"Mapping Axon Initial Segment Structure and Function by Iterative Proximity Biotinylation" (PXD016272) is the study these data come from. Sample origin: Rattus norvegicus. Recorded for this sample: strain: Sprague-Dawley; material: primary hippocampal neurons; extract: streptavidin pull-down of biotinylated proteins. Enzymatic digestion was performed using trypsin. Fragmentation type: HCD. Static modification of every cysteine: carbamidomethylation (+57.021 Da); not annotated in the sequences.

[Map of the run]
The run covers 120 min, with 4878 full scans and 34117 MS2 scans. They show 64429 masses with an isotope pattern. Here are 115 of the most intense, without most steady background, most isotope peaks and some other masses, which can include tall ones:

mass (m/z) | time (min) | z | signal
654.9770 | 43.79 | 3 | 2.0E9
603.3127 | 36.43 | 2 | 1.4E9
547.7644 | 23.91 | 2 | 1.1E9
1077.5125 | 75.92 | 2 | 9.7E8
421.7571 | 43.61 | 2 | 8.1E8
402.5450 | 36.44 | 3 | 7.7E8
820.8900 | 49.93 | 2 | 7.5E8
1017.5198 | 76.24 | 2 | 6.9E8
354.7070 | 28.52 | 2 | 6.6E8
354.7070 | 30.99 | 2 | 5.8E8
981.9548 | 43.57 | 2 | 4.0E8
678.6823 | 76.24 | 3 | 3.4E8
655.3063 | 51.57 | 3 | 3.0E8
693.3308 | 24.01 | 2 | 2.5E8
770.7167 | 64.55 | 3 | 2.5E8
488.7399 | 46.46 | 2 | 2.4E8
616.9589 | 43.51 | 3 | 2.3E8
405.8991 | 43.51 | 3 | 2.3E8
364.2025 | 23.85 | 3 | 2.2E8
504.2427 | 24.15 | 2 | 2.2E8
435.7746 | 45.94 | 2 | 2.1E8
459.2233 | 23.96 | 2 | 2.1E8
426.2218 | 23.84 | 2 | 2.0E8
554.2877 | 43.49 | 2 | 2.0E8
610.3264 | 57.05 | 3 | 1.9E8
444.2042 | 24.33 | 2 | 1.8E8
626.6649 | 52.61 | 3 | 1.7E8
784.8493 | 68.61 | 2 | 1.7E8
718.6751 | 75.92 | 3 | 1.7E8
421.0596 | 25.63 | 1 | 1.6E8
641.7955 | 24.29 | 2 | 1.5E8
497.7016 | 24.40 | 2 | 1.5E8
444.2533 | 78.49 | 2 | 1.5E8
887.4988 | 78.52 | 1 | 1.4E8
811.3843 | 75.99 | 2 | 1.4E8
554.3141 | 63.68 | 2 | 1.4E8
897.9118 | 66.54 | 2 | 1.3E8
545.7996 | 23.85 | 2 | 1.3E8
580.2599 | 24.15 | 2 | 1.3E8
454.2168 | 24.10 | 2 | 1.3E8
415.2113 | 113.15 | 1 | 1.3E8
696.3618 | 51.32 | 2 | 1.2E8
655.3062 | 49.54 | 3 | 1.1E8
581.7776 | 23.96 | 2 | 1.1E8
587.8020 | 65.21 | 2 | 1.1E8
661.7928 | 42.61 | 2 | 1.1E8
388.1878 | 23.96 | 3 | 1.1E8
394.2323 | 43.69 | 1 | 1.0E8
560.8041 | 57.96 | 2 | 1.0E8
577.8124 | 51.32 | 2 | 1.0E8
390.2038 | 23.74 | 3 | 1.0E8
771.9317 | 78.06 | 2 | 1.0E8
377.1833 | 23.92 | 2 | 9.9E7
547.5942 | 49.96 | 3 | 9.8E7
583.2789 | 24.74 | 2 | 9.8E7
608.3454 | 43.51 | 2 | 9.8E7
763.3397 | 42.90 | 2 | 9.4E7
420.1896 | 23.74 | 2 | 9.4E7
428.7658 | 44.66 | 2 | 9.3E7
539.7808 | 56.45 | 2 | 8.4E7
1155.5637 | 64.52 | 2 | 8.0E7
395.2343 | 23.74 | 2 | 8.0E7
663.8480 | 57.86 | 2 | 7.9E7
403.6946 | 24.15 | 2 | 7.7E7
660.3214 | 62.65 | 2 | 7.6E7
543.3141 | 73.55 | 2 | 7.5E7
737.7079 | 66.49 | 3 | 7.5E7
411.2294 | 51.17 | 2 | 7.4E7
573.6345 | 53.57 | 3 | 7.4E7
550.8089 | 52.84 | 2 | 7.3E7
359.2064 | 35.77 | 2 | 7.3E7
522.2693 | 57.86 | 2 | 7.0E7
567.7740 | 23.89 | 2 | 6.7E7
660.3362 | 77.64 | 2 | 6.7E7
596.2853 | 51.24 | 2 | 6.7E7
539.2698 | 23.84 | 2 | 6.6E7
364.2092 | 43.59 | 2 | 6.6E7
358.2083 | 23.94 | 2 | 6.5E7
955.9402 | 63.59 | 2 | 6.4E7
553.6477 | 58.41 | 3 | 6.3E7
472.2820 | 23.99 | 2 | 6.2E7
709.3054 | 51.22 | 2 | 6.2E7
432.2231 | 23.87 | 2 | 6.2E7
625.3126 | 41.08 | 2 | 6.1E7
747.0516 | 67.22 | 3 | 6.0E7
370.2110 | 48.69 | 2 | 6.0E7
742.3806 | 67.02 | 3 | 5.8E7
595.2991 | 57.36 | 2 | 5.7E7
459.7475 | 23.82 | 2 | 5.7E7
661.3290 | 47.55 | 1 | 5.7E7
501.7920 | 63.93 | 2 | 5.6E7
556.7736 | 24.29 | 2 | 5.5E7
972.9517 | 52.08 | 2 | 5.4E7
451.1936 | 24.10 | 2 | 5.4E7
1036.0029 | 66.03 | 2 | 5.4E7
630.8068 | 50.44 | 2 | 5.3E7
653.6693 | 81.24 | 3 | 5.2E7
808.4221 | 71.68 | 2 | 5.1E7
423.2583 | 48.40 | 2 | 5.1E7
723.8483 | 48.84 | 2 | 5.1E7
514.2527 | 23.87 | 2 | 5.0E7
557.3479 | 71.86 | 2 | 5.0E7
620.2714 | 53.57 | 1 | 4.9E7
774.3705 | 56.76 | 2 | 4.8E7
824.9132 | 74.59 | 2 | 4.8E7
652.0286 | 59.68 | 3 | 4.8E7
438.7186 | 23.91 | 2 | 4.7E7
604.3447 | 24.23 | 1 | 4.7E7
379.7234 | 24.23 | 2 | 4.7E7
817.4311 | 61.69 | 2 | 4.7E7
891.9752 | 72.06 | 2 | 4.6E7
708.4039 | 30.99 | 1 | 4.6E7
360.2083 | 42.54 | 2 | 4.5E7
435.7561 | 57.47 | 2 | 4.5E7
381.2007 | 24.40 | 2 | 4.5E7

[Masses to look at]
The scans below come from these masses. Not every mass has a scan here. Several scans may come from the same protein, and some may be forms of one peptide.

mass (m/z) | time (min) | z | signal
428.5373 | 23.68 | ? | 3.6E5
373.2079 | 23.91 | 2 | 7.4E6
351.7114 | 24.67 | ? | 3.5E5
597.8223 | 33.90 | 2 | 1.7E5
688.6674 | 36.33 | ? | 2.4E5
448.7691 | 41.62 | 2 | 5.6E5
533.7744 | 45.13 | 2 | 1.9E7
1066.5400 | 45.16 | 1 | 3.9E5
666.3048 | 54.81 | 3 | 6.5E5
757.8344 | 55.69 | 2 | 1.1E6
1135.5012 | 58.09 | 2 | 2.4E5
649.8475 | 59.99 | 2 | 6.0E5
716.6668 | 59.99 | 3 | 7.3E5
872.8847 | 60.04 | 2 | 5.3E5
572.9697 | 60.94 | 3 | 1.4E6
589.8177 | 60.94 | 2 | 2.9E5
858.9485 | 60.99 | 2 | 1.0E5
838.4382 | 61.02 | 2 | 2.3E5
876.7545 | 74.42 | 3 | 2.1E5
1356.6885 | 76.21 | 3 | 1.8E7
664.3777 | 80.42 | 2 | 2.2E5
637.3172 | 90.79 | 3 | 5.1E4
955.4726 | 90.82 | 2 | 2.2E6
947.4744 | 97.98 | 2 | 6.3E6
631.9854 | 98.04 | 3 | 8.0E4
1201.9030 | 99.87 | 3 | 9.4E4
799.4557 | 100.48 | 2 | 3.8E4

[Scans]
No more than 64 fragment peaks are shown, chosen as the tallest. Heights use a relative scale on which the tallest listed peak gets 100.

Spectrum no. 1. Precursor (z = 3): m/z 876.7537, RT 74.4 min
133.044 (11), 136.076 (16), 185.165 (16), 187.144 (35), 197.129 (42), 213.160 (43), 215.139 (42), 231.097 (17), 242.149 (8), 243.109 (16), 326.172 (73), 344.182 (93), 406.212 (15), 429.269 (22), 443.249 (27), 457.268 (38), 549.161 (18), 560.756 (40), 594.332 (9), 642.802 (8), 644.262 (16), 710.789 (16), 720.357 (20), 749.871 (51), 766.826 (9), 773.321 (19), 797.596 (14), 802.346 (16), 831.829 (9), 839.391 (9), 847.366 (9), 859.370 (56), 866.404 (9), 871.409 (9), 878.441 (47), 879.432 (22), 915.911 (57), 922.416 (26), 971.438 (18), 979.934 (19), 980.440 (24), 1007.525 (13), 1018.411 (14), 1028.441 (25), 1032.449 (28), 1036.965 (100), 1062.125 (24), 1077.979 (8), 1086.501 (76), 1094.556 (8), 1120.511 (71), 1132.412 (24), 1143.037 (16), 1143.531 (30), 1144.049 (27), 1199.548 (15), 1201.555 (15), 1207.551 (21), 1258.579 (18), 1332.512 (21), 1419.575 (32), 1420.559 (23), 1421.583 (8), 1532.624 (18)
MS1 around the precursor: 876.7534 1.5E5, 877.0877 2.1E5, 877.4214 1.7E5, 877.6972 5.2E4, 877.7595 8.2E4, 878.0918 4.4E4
Call: ITEIVNQLNALSSLDEDHDDCVK (0.99)
Fragment ions:
133.044 → imm(C(cam))
185.165 → int. IV-28
187.144 → a2
197.129 → b2-18
213.160 → int. IV
215.139 → b2
231.097 → int. TE
242.149 → int. QL
243.109 → int. NQ
326.172 → b3-18
344.182 → b3
406.212 → y3
429.269 → a4
443.249 → int. TEIV
457.268 → b4
766.826 → y13^2
773.321 → y6
802.346 → y14^2
859.370 → y15^2
915.911 → y16^2
971.438 → y17-17^2
979.934 → y17^2
980.440 → y17^2 iso1
1028.441 → y18-17^2
1036.965 → y18^2
1077.979 → y19-17^2
1086.501 → y19^2
1132.412 → y9
1143.037 → y20^2
1143.531 → y20^2 iso1
1207.551 → y21^2
1332.512 → y11
1419.575 → y12
1532.624 → y13

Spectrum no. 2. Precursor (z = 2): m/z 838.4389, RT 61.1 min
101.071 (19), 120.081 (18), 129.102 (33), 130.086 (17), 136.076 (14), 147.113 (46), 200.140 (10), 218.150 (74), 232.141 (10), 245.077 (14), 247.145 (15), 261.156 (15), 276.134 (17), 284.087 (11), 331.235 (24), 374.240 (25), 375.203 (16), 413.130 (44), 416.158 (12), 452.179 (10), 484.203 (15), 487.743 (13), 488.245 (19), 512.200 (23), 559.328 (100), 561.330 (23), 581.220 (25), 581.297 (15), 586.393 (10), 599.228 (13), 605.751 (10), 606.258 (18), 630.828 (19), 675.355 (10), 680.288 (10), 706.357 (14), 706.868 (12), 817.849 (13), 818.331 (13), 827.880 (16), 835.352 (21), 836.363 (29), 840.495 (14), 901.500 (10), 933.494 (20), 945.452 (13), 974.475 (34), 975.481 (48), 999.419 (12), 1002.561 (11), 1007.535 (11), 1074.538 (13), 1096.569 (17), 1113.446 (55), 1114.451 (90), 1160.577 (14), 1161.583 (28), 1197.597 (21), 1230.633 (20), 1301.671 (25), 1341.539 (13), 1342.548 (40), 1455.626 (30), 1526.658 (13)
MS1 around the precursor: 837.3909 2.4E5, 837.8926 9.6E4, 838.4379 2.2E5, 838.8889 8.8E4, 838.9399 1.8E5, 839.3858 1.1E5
Call: VFQANNDATELVLNK (0.99)
Fragment ions:
101.071 → imm(Q)
120.081 → imm(F)
129.102 → y1-18
130.086 → y1-17
147.113 → y1
247.145 → b2
261.156 → y2
374.240 → y3
375.203 → b3
586.393 → y5
706.357 → y13-18^2
1230.633 → y11
1301.671 → y12

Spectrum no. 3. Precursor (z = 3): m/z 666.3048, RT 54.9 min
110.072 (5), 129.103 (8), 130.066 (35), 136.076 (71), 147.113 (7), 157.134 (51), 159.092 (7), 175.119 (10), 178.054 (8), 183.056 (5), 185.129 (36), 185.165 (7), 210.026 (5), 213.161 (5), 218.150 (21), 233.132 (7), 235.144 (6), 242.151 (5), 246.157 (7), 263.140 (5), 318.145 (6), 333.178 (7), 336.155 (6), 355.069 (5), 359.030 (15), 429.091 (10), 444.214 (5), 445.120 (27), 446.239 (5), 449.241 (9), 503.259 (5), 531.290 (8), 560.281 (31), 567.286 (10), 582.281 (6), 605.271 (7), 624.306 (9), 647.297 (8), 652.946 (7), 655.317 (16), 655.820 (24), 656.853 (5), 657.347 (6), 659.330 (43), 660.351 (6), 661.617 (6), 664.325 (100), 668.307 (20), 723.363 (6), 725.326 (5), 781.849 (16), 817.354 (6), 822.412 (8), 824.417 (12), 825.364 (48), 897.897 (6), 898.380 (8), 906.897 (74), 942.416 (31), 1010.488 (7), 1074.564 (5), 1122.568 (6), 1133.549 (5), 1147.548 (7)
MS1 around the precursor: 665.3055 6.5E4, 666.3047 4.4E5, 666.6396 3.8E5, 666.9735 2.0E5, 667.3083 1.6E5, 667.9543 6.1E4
Call: LAYSNDGEHWTVYQDAK (0.99)
Fragment ions:
110.072 → imm(H)
129.103 → y1-18
136.076 → imm(Y)
147.113 → y1
157.134 → a2
159.092 → imm(W)
185.129 → b2
218.150 → y2
235.144 → int. VY-28
263.140 → int. VY
333.178 → y3
444.214 → y4-17
624.306 → y5
723.363 → y6
781.849 → y13^2
824.417 → y7
825.364 → y14^2
897.897 → y15-18^2
898.380 → y15-17^2
906.897 → y15^2
942.416 → y16^2
1010.488 → y8
1147.548 → y9

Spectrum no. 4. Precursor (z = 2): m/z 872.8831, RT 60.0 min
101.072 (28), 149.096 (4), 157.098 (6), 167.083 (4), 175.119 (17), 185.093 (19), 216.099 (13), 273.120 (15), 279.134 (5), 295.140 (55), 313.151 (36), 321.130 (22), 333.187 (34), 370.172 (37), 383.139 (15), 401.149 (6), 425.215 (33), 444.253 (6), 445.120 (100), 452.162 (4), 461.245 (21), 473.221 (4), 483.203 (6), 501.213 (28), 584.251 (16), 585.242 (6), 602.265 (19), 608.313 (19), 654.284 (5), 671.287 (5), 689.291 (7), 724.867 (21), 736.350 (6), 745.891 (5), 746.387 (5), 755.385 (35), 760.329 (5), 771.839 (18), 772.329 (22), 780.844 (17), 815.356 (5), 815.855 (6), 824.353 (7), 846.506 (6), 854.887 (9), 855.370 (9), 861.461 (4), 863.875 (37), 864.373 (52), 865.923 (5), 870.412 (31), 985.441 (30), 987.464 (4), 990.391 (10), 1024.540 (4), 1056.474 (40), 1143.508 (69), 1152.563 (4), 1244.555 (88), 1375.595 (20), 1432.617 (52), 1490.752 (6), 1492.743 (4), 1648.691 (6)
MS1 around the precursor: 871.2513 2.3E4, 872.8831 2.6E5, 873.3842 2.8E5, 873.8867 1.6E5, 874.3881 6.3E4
Call: PSQGMTSADDFFQGTR (0.99)
Fragment ions:
101.072 → imm(Q)
157.098 → a2
167.083 → b2-18
175.119 → y1
185.093 → b2
216.099 → int. SQ
273.120 → int. SQG
295.140 → b3-18
313.151 → b3
333.187 → y3
370.172 → b4
461.245 → y4
473.221 → a5
483.203 → b5-18
501.213 → b5
584.251 → b6-18
602.265 → b6
608.313 → y5
671.287 → b7-18
689.291 → b7
755.385 → y6
760.329 → b8
771.839 → y14-18^2
772.329 → y14-17^2
780.844 → y14^2
815.356 → y15-18^2
815.855 → y15-18^2 iso1
824.353 → y15^2
863.875 → prec-18^2
864.373 → prec-17^2
870.412 → y7
985.441 → y8
990.391 → b10
1056.474 → y9
1143.508 → y10
1244.555 → y11
1375.595 → y12
1432.617 → y13

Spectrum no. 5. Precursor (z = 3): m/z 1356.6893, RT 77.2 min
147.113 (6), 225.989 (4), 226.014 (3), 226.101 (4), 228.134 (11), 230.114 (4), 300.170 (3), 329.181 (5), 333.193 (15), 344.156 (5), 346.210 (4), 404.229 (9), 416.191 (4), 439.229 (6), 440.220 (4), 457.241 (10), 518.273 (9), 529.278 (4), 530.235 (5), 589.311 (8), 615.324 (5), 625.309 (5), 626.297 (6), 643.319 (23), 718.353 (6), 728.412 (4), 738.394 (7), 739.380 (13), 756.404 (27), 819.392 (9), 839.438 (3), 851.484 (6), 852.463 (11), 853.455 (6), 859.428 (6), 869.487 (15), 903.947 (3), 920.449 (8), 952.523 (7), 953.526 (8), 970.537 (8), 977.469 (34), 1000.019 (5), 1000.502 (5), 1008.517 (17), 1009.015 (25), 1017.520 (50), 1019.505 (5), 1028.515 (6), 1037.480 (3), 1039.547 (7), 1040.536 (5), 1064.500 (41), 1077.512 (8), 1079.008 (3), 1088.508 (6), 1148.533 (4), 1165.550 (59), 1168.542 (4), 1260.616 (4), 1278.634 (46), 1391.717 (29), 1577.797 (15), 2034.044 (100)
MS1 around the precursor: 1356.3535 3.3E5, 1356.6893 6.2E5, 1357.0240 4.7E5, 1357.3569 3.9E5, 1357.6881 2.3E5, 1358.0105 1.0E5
Call: no reliable match

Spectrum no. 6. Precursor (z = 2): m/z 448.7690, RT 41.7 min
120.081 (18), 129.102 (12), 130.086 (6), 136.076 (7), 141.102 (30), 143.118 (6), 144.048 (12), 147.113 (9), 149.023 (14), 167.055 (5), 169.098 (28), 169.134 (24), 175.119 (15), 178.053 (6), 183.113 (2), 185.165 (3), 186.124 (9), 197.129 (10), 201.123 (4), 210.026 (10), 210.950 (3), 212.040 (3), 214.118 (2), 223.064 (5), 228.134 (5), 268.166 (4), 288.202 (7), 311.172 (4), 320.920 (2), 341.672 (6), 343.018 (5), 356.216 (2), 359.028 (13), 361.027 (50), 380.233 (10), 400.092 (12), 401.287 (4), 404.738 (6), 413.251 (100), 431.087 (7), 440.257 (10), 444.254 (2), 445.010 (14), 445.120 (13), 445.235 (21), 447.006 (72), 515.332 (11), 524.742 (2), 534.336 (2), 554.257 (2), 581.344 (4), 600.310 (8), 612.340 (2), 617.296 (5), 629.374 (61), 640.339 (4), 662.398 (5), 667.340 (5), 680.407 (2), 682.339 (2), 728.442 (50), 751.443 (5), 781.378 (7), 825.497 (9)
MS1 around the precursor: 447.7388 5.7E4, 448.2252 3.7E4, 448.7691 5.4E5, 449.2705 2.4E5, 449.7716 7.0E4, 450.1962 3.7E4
Call: APVNNLIR (0.99)
Fragment ions:
141.102 → a2
169.098 → b2
169.134 → int. PV-28
175.119 → y1
186.124 → int. VN-28
197.129 → int. PV
214.118 → int. VN
228.134 → int. NL
268.166 → b3
288.202 → y2
311.172 → int. PVN
356.216 → y6-17^2
401.287 → y3
404.738 → y7-17^2
413.251 → y7^2
440.257 → prec-17^2
515.332 → y4
629.374 → y5
728.442 → y6
825.497 → y7

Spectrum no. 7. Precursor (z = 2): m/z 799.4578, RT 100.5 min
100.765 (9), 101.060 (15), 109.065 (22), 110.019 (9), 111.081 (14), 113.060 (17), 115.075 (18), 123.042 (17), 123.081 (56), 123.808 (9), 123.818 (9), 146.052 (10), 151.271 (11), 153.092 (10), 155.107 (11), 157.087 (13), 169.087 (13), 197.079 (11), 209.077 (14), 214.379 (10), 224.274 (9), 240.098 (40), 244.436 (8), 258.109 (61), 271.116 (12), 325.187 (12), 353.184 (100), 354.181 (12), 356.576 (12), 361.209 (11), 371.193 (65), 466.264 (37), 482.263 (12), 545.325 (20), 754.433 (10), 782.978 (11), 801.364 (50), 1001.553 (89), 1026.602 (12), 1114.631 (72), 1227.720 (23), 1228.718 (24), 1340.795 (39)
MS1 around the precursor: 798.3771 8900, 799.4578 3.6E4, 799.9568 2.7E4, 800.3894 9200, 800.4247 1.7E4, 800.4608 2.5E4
Call: EQLLLDELVALVDK (0.90)
Fragment ions:
240.098 → b2-18
258.109 → b2
353.184 → b3-18
361.209 → y3
371.193 → b3
466.264 → b4-18
545.325 → y5
1001.553 → y9
1114.631 → y10
1227.720 → y11
1228.718 → y11 iso1
1340.795 → y12

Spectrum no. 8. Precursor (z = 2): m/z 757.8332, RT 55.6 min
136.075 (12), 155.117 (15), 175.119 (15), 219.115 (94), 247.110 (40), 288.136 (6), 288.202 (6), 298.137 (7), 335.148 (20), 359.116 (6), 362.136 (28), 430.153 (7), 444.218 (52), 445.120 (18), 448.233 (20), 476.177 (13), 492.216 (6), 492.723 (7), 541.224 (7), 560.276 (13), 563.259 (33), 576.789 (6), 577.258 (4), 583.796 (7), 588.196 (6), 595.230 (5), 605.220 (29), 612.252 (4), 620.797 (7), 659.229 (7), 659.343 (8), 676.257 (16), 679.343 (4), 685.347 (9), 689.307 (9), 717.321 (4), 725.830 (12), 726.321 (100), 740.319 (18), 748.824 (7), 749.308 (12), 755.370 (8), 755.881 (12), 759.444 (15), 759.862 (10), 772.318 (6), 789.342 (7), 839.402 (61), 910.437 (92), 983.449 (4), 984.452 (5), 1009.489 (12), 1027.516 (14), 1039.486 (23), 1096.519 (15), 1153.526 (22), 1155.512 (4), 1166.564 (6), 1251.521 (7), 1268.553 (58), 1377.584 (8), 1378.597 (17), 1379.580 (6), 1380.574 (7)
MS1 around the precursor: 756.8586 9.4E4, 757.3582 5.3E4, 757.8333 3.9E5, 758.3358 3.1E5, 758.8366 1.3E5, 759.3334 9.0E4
Call: M(ox)VDNEAIYDICR (0.99)
Fragment ions:
136.075 → imm(Y)
175.119 → y1
219.115 → a2
247.110 → b2
298.137 → b3-64
335.148 → y2
359.116 → int. DNE
362.136 → b3
430.153 → int. DNEA
448.233 → y3
476.177 → b4
541.224 → b5-64
563.259 → y4
588.196 → b5-17
605.220 → b5
659.229 → b6-17
676.257 → b6
725.830 → prec-64^2
726.321 → y5
748.824 → prec-18^2
772.318 → b7-17
789.342 → b7
839.402 → y6
910.437 → y7
1039.486 → y8
1153.526 → y9
1251.521 → y10-17
1268.553 → y10
Another precursor seems to contribute: MGVQSVAVYSEADR, charge 2, m/z 756.36; its peaks: b3 288.136, y5 577.258, y6 740.319, y9 1009.489, y10 1096.519

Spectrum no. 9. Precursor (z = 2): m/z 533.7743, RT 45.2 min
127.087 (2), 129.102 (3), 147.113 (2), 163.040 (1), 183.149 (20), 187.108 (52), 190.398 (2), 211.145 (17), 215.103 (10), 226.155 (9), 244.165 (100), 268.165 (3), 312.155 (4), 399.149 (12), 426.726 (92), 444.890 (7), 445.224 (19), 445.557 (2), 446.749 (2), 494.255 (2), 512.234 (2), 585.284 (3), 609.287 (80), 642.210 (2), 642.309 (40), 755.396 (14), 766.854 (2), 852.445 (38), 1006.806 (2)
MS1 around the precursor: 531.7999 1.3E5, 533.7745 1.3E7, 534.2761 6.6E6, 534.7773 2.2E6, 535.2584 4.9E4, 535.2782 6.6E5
Call: DVPLGPEDPK (0.99)
Fragment ions:
129.102 → y1-18
147.113 → y1
183.149 → int. PL-28
187.108 → a2
211.145 → int. PL
215.103 → b2
226.155 → y2-18
244.165 → y2
268.165 → int. PLG
312.155 → b3
399.149 → int. GPED
426.726 → y8^2
585.284 → y5
609.287 → int. PLGPED
642.309 → y6
755.396 → y7
852.445 → y8

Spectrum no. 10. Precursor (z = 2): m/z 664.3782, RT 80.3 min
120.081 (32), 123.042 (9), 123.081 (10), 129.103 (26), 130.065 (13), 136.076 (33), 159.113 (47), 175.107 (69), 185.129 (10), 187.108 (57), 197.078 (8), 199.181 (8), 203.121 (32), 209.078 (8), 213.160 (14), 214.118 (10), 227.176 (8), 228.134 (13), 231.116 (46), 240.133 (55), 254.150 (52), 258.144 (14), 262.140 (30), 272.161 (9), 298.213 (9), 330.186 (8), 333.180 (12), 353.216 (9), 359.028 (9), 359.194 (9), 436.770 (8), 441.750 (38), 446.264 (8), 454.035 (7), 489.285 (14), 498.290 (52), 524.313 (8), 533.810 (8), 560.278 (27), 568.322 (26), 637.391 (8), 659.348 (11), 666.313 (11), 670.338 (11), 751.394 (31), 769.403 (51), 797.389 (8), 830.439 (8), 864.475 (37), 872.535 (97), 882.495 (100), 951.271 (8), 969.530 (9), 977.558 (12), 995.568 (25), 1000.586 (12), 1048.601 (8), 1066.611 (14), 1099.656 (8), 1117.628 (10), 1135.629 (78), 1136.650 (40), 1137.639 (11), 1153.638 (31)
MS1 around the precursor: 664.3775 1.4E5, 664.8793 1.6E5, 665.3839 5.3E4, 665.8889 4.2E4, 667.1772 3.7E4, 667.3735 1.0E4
Call: EKTPVDVILASVG (0.99)
Fragment ions:
159.113 → int. SV-28
175.107 → y2
185.129 → int. LA
187.108 → int. SV
199.181 → int. IL-28
213.160 → int. VI
227.176 → int. IL
240.133 → b2-18
254.150 → int. LAS-18
258.144 → b2
262.140 → y3
272.161 → int. LAS
298.213 → int. ILA
333.180 → y4
359.194 → b3
441.750 → b8^2
446.264 → y5
489.285 → b9-18^2
498.290 → b9^2
533.810 → b10^2
568.322 → b11-18^2
637.391 → int. PVDVIL
670.338 → b6
751.394 → b7-18
769.403 → b7
864.475 → b8-18
882.495 → b8
977.558 → b9-18
995.568 → b9
1048.601 → b10-18
1066.611 → b10
1135.629 → b11-18
1153.638 → b11

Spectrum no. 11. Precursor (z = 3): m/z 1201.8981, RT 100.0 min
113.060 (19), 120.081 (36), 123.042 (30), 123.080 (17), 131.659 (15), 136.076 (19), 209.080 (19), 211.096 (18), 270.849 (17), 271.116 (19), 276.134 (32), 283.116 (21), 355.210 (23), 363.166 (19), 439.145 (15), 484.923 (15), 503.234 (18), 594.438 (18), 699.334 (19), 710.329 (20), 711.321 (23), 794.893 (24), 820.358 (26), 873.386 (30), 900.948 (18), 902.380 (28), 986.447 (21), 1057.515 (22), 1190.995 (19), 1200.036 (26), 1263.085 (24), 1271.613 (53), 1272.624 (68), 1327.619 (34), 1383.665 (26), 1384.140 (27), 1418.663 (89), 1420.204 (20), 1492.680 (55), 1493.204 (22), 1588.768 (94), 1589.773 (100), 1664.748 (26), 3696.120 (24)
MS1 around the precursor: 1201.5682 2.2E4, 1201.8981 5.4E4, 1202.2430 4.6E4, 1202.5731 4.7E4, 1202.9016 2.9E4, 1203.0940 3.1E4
Call: FQSSAVM(ox)ALQ(deam)EACEAYLVGLFEDTNLCAIHAK (0.40)
Fragment ions:
120.081 → imm(F)
136.076 → imm(Y)
276.134 → b2
355.210 → y3
363.166 → b3
503.234 → b5-18
794.893 → y14^2
820.358 → b8-18
1271.613 → y11
1272.624 → y11 iso1
1383.665 → y24^2
1418.663 → y12
1492.680 → y26^2
1588.768 → y14
1589.773 → y14 iso1
1664.748 → y30^2

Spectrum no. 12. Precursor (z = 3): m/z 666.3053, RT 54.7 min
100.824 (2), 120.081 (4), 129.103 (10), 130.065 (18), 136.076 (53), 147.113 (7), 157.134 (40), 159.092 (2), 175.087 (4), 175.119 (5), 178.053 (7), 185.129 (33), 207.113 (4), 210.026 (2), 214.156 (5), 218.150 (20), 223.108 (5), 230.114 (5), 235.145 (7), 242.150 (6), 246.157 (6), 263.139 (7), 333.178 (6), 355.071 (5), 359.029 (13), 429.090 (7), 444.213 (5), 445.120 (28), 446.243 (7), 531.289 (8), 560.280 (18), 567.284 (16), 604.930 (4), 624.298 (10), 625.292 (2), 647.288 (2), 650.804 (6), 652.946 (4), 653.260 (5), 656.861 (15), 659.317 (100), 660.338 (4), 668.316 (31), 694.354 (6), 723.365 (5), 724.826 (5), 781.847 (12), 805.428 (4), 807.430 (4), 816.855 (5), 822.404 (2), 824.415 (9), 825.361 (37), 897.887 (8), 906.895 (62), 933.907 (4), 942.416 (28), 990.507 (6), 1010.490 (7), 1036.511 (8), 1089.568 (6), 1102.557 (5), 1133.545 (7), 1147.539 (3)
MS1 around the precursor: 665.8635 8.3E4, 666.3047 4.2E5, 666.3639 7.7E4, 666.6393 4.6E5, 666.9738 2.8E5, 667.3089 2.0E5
Same precursor as scan 3 and at about the same time. The peaks in common include that scan's y5, y6, y7, y8, y13^2, y14^2, y15^2 and y16^2.
Call: LAYSNDGEHWTVYQDAK (0.99)
Fragment ions:
129.103 → y1-18
136.076 → imm(Y)
147.113 → y1
157.134 → a2
159.092 → imm(W)
185.129 → b2
218.150 → y2
235.145 → int. VY-28
263.139 → int. VY
333.178 → y3
444.213 → y4-17
604.930 → y15^3
624.298 → y5
723.365 → y6
724.826 → y12^2
781.847 → y13^2
816.855 → y14-17^2
824.415 → y7
825.361 → y14^2
897.887 → y15-18^2
906.895 → y15^2
933.907 → y16-17^2
942.416 → y16^2
1010.490 → y8

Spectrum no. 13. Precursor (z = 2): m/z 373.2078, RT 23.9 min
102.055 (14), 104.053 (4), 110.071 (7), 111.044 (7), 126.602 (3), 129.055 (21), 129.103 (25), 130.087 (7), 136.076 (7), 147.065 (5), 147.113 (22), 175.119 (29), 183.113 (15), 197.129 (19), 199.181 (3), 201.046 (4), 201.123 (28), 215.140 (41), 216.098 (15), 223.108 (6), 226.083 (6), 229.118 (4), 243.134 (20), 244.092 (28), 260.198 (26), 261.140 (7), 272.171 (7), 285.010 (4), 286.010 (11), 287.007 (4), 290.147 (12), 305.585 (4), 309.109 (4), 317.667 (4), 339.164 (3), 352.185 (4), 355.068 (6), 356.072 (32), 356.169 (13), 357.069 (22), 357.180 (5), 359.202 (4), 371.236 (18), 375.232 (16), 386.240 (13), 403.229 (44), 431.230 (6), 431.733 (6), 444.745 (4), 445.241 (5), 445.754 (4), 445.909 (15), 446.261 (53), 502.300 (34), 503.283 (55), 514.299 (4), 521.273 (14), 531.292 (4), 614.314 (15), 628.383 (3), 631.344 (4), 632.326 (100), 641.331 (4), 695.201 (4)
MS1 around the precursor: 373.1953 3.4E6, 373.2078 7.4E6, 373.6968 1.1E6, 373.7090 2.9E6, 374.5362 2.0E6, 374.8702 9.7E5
Call: LEGADIK (0.98)
Fragment ions:
102.055 → imm(E)
129.103 → y1-18
130.087 → y1-17
147.113 → y1
215.140 → a2
243.134 → b2
244.092 → int. GAD
260.198 → y2
357.180 → int. GADI
446.261 → y4
503.283 → y5
614.314 → y6-18
632.326 → y6

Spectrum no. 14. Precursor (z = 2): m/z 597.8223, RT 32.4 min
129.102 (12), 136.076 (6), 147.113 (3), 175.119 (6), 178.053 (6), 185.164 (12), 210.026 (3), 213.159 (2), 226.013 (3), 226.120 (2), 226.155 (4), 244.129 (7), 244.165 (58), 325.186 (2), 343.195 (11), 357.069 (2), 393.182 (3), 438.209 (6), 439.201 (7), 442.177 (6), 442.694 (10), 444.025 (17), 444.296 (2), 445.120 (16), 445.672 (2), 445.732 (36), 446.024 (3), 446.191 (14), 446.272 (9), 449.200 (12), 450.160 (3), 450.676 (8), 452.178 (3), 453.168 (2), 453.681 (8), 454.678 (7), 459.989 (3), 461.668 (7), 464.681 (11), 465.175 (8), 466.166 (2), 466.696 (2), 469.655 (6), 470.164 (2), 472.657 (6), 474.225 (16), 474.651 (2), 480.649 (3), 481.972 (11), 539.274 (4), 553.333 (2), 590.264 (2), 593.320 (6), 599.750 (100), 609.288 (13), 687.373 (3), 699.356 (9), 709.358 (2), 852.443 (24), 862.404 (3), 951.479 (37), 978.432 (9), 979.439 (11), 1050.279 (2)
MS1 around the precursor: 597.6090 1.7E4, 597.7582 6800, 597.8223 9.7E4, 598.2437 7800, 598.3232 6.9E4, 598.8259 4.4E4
Compared with scan 9, this peptide measures about 128.10 Da heavier. The peaks in common include scan 9's y1, y2 and y8. Shifted by that mass: that scan's b2 to 343.195 (b3 here).
Call: KDVPLGPEDPK (0.99)
Fragment ions:
129.102 → y1-18
147.113 → y1
226.120 → b2-18
226.155 → y2-18
244.129 → b2
244.165 → y2
325.186 → b3-18
343.195 → b3
553.333 → b5
609.288 → int. PLGPED
852.443 → y8
951.479 → b9

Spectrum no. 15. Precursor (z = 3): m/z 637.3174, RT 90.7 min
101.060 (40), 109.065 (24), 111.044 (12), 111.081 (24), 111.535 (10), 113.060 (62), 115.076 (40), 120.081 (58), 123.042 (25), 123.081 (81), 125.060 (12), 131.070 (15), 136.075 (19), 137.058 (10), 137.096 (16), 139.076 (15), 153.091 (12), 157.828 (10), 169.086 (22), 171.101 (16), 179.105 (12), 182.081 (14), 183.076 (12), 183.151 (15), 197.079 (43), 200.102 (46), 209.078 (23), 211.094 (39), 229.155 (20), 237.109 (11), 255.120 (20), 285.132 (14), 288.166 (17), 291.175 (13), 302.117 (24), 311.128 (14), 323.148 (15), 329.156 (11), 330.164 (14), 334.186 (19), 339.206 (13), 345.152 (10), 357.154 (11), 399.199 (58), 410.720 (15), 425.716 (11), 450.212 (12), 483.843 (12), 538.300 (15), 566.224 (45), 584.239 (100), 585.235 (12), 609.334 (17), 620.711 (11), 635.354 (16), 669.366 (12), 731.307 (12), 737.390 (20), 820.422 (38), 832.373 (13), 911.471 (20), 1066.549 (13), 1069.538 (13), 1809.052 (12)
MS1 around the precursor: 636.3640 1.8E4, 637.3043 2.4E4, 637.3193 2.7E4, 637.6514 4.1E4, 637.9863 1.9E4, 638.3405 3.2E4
Call: AQAQPIQLTDLFPGM(ox)TY (0.95)
Fragment ions:
120.081 → imm(F)
136.075 → imm(Y)
182.081 → y1
183.076 → b2-17
200.102 → b2
302.117 → int. PGM(ox)
330.164 → int. LTD
399.199 → b4
566.224 → y5-18
584.239 → y5
609.334 → b6
731.307 → y6
737.390 → b7
1066.549 → b10

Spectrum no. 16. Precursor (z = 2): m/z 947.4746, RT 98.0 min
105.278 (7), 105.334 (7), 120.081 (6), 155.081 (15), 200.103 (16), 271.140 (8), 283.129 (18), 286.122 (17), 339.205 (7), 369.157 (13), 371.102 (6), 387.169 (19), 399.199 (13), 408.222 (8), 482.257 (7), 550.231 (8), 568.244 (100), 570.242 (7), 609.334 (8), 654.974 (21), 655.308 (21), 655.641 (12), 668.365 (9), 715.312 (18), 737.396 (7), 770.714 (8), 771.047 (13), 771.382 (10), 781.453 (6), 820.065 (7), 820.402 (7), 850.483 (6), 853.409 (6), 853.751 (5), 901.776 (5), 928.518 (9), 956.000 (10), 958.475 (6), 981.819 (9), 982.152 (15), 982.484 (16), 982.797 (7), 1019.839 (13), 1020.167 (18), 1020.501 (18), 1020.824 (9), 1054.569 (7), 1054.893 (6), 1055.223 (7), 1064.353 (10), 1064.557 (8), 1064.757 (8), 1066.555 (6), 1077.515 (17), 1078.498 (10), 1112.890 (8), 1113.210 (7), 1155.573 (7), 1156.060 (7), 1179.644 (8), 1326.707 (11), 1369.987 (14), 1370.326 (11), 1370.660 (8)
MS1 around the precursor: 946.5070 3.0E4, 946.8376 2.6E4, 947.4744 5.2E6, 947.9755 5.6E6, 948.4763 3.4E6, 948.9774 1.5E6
Against scan 15, the neutral mass is about 16.00 Da lighter. The peaks in common include scan 15's b2, b4, b6, b7 and b10. Moved by the same mass: that scan's y5 to 568.244, y6 to 715.312.
Call: AQAQPIQLTDLFPGMTY (0.99)
Fragment ions:
120.081 → imm(F)
200.103 → b2
271.140 → b3
283.129 → y2
286.122 → int. PGM
339.205 → int. QPI
387.169 → int. PGMT
399.199 → b4
550.231 → y5-18
568.244 → y5
609.334 → b6
668.365 → int. PIQLTD
715.312 → y6
737.396 → b7
850.483 → b8
1066.555 → b10
1179.644 → b11
1326.707 → b12

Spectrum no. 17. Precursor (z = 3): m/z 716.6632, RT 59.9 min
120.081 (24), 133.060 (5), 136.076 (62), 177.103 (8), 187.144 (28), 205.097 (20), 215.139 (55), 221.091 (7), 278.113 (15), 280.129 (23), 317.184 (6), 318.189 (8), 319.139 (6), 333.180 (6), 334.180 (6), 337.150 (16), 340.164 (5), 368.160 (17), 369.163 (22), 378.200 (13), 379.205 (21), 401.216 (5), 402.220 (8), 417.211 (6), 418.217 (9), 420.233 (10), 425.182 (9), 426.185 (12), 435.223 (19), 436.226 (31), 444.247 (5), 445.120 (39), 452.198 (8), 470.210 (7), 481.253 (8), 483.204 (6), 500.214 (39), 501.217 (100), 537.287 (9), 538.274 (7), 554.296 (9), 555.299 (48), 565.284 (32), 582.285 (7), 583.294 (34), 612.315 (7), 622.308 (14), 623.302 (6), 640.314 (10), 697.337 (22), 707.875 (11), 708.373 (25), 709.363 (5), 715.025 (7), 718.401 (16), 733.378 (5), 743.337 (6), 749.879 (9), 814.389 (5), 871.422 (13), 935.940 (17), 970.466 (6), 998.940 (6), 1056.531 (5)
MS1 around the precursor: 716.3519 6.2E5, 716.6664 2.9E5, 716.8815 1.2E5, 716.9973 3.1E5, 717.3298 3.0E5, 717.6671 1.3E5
Call: YNENEDDLVSHVDGSVISR (0.90)
Fragment ions:
136.076 → imm(Y)
278.113 → b2
733.378 → y7
749.879 → y14^2
814.389 → y15^2
871.422 → y16^2
935.940 → y17^2
1056.531 → y10

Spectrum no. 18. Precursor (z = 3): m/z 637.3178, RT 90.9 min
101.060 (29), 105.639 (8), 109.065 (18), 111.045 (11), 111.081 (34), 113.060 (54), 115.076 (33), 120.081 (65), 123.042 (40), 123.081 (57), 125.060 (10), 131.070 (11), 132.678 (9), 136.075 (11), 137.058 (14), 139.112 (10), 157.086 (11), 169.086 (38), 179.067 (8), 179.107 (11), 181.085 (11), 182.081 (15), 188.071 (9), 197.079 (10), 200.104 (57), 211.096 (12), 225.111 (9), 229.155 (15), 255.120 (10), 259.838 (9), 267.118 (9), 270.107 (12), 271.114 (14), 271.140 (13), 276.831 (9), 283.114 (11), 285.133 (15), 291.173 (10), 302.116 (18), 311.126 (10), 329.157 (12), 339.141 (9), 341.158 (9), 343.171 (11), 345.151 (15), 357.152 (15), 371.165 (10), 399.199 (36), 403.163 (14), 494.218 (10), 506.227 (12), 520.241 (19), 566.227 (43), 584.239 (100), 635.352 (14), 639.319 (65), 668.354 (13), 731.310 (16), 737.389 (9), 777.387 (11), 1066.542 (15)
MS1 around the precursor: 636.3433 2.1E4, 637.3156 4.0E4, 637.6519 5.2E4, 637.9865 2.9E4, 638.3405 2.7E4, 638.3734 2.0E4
Same precursor as scan 15 and at about the same time. Recurring here: scan 15's b2, b4, b7, b10, y1, y5 and y6.
Call: AQAQPIQLTDLFPGM(ox)TY (0.95)
Fragment ions:
120.081 → imm(F)
136.075 → imm(Y)
182.081 → y1
200.104 → b2
271.140 → b3
302.116 → int. PGM(ox)
399.199 → b4
403.163 → int. PGM(ox)T
520.241 → y5-64
566.227 → y5-18
584.239 → y5
731.310 → y6
737.389 → b7
1066.542 → b10

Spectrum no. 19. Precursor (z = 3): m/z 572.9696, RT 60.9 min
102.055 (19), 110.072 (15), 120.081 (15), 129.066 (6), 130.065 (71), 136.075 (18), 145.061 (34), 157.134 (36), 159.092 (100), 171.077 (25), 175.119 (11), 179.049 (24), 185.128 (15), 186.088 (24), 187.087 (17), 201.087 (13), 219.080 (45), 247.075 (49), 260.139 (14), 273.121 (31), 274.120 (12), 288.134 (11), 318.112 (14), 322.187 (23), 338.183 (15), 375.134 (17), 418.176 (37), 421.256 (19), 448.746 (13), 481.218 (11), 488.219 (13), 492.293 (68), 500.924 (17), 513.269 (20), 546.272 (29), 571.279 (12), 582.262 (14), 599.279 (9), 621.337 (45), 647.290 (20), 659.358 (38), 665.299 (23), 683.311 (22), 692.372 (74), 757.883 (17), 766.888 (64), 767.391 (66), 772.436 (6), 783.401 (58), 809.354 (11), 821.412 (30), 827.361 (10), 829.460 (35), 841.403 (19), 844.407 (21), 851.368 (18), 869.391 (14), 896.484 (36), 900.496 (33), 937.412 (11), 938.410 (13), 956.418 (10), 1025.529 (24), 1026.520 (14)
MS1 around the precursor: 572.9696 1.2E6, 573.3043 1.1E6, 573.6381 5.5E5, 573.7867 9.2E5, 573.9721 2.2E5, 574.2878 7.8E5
Call: ALSRPEELEAEAVFR (0.99)
Fragment ions:
102.055 → imm(E)
120.081 → imm(F)
157.134 → a2
175.119 → y1
185.128 → b2
322.187 → y2
421.256 → y3
448.746 → b8^2
492.293 → y4
513.269 → b9^2
621.337 → y5
692.372 → y6
757.883 → y13-18^2
766.888 → y13^2
767.391 → y13^2 iso1
783.401 → b7
821.412 → y7
896.484 → b8
1025.529 → b9

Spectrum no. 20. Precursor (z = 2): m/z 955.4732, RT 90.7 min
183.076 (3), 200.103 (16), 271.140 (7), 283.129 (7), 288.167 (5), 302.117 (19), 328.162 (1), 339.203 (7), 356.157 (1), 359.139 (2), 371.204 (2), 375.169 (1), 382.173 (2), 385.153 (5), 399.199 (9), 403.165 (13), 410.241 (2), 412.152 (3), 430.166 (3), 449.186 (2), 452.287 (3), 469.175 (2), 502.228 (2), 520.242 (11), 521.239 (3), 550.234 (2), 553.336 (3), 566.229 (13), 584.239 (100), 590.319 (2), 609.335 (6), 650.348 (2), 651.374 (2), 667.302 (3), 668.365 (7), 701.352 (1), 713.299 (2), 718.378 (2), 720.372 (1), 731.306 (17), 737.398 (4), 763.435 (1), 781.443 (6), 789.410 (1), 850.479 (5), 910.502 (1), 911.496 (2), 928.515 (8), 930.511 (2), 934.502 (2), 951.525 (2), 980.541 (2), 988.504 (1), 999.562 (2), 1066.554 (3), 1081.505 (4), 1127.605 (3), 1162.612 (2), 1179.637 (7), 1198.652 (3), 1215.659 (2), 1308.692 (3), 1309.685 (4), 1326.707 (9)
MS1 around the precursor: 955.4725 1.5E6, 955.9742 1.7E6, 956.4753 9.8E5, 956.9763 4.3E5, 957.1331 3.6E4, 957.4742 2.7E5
Same neutral mass as scan 18, in a different charge state and at about the same time. Recurring here: that scan's b2, b3, b4, b7, b10, y5 and y6.
Call: AQAQPIQLTDLFPGM(ox)TY (0.99)
Fragment ions:
183.076 → b2-17
200.103 → b2
271.140 → b3
283.129 → y2
302.117 → int. PGM(ox)
328.162 → int. QAQ
339.203 → int. QPI
371.204 → a4
382.173 → b4-17
399.199 → b4
403.165 → int. PGM(ox)T
410.241 → int. AQPI
412.152 → y3-18
430.166 → y3
449.186 → int. FPGM(ox)
452.287 → int. PIQL
469.175 → y4-18
520.242 → y5-64
553.336 → int. PIQLT
566.229 → y5-18
584.239 → y5
609.335 → b6
668.365 → int. PIQLTD
713.299 → y6-18
720.372 → b7-17
731.306 → y6
737.398 → b7
850.479 → b8
934.502 → b9-17
951.525 → b9
1066.554 → b10
1162.612 → b11-17
1179.637 → b11
1308.692 → b12-18
1309.685 → b12-17
1326.707 → b12

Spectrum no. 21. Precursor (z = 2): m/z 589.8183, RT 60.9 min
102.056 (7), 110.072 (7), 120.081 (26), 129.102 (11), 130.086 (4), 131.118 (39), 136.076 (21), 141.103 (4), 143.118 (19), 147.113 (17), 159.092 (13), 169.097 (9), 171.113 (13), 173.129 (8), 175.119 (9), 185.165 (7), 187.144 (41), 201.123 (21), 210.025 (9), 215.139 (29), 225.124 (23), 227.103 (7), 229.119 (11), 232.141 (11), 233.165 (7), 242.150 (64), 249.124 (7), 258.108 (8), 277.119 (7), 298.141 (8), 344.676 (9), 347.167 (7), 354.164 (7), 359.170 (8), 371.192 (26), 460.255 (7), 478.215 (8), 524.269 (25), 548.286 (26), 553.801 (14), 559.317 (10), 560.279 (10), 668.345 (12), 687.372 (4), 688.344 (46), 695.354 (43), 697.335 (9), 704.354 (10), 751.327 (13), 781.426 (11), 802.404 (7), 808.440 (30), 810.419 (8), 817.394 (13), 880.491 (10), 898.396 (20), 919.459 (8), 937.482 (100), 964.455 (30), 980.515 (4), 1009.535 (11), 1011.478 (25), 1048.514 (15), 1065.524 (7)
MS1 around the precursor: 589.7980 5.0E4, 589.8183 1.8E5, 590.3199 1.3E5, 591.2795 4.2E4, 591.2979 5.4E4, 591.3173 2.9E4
Call: LQELFGCAIK (0.99)
Fragment ions:
102.056 → imm(E)
120.081 → imm(F)
129.102 → y1-18
130.086 → y1-17
147.113 → y1
225.124 → b2-17
242.150 → b2
354.164 → b3-17
371.192 → b3
478.215 → int. LFGC
524.269 → y9-18^2
548.286 → y5
695.354 → y6
808.440 → y7
937.482 → y8
1048.514 → y9-17

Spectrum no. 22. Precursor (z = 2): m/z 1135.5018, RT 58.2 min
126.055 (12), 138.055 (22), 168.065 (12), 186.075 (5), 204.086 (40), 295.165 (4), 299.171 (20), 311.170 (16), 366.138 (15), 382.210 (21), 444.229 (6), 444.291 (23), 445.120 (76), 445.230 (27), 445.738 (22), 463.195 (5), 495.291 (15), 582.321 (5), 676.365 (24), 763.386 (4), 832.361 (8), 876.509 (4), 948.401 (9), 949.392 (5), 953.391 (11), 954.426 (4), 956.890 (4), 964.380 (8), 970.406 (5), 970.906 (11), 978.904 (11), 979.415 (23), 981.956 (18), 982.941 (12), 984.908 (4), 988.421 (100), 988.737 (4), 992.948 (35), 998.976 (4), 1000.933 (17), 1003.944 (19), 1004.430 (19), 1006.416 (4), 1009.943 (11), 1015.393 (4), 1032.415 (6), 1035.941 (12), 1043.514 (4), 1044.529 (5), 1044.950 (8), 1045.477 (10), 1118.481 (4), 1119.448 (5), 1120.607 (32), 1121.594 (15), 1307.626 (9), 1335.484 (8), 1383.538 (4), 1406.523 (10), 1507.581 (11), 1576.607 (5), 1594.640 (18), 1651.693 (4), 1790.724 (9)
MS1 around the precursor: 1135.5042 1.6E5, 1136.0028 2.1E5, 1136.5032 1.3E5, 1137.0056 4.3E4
Call: DKEETEGNESSEATSPVNAIY (0.90)
Fragment ions:
295.165 → y2
299.171 → int. NAI
311.170 → int. PVN
382.210 → int. PVNA
495.291 → int. PVNAI
676.365 → y6
763.386 → y7
979.415 → b19-18^2
988.421 → b19^2
1015.393 → b9-17
1032.415 → b9
1035.941 → b20-18^2
1044.950 → b20^2
1119.448 → b10
1507.581 → b14
1576.607 → b15-18
1594.640 → b15
1790.724 → b17

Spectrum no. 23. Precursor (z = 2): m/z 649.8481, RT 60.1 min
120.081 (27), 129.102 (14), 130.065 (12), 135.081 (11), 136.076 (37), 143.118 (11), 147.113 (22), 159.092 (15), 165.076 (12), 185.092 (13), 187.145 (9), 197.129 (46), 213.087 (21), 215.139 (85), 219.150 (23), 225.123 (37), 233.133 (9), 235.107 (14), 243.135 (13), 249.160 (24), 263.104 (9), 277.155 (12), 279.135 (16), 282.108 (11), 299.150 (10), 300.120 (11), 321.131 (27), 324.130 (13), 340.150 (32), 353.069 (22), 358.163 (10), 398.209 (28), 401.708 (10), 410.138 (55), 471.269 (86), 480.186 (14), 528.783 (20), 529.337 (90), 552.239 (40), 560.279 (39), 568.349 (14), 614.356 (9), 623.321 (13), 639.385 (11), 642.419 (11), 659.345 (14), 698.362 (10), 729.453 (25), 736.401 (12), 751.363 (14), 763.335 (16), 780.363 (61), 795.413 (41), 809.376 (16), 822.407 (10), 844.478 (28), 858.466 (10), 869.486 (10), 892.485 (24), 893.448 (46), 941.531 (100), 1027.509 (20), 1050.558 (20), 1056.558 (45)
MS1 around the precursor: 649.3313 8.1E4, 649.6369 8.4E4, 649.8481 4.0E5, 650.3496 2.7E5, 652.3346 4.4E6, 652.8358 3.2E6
Call: EIDPDSIPTAIK (0.99)
Fragment ions:
129.102 → y1-18
147.113 → y1
185.092 → int. DP-28
213.087 → int. DP
215.139 → a2
225.123 → b2-18
243.135 → b2
282.108 → int. PDS-18
300.120 → int. PDS
340.150 → b3-18
358.163 → b3
471.269 → y9^2
528.783 → y10^2
529.337 → y5
642.419 → y6
729.453 → y7
844.478 → y8
941.531 → y9
1056.558 → y10

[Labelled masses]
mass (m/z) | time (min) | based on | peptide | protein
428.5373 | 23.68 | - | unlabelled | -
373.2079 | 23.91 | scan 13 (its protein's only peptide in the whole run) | LEGADIK | Mybbp1a (rests on one peptide)
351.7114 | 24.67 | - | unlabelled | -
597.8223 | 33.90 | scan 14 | KDVPLGPEDPK | Nfasc
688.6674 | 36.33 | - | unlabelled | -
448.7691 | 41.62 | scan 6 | APVNNLIR | Nectin3
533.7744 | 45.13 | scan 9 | DVPLGPEDPK | Nfasc
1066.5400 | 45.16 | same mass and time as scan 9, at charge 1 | DVPLGPEDPK | Nfasc
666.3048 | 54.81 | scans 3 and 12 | LAYSNDGEHWTVYQDAK | Edil3
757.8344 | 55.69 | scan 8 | M(ox)VDNEAIYDICR | Tuba1a (or a close relative)
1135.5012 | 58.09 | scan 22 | DKEETEGNESSEATSPVNAIY | Nfasc
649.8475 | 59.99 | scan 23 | EIDPDSIPTAIK | Rsrc1
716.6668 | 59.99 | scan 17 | YNENEDDLVSHVDGSVISR | Nectin3
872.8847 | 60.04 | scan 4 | PSQGMTSADDFFQGTR | Crmp1
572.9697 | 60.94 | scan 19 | ALSRPEELEAEAVFR | Crmp1
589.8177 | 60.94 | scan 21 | LQELFGCAIK | Rars1
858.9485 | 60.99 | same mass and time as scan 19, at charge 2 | ALSRPEELEAEAVFR | Crmp1
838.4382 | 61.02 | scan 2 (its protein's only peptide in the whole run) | VFQANNDATELVLNK | Nrp2 (rests on one peptide)
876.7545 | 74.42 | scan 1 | ITEIVNQLNALSSLDEDHDDCVK | Ehbp1
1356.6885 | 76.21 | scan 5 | unlabelled | -
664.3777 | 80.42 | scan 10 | EKTPVDVILASVG | Copg2
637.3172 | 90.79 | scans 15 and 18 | AQAQPIQLTDLFPGM(ox)TY | Nfasc
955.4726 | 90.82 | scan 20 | AQAQPIQLTDLFPGM(ox)TY | Nfasc
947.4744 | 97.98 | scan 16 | AQAQPIQLTDLFPGMTY | Nfasc
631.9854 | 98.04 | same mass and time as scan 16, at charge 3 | AQAQPIQLTDLFPGMTY | Nfasc
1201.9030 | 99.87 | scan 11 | FQSSAVM(ox)ALQ(deam)EACEAYLVGLFEDTNLCAIHAK (only a guess) | Histone H3.1 (Q6LED0), if the peptide is right
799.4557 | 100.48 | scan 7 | EQLLLDELVALVDK | Ehbp1

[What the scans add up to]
- Scans 1 and 7: 2 peptides of EH domain binding protein 1 (Ehbp1, F1LVX2). These scans cover residues 210-232 and 1171-1184 of its 1227 residues.
- Scans 4 and 19: 2 peptides of Dihydropyrimidinase-related protein 1 (Crmp1, Q62950). These scans cover residues 79-94 and 224-238 of its 572 residues.
- Scans 6 and 17: 2 peptides of Nectin-3 (Nectin3, A6IQW8). These scans cover residues 476-483 and 526-544 of its 549 residues.
- Scans 9, 14, 15, 16, 18, 20 and 22: 4 peptides of Neurofascin (Nfasc, P97685). These scans cover residues 1057-1073, 1145-1155 and 1217-1237 of its 1240 residues.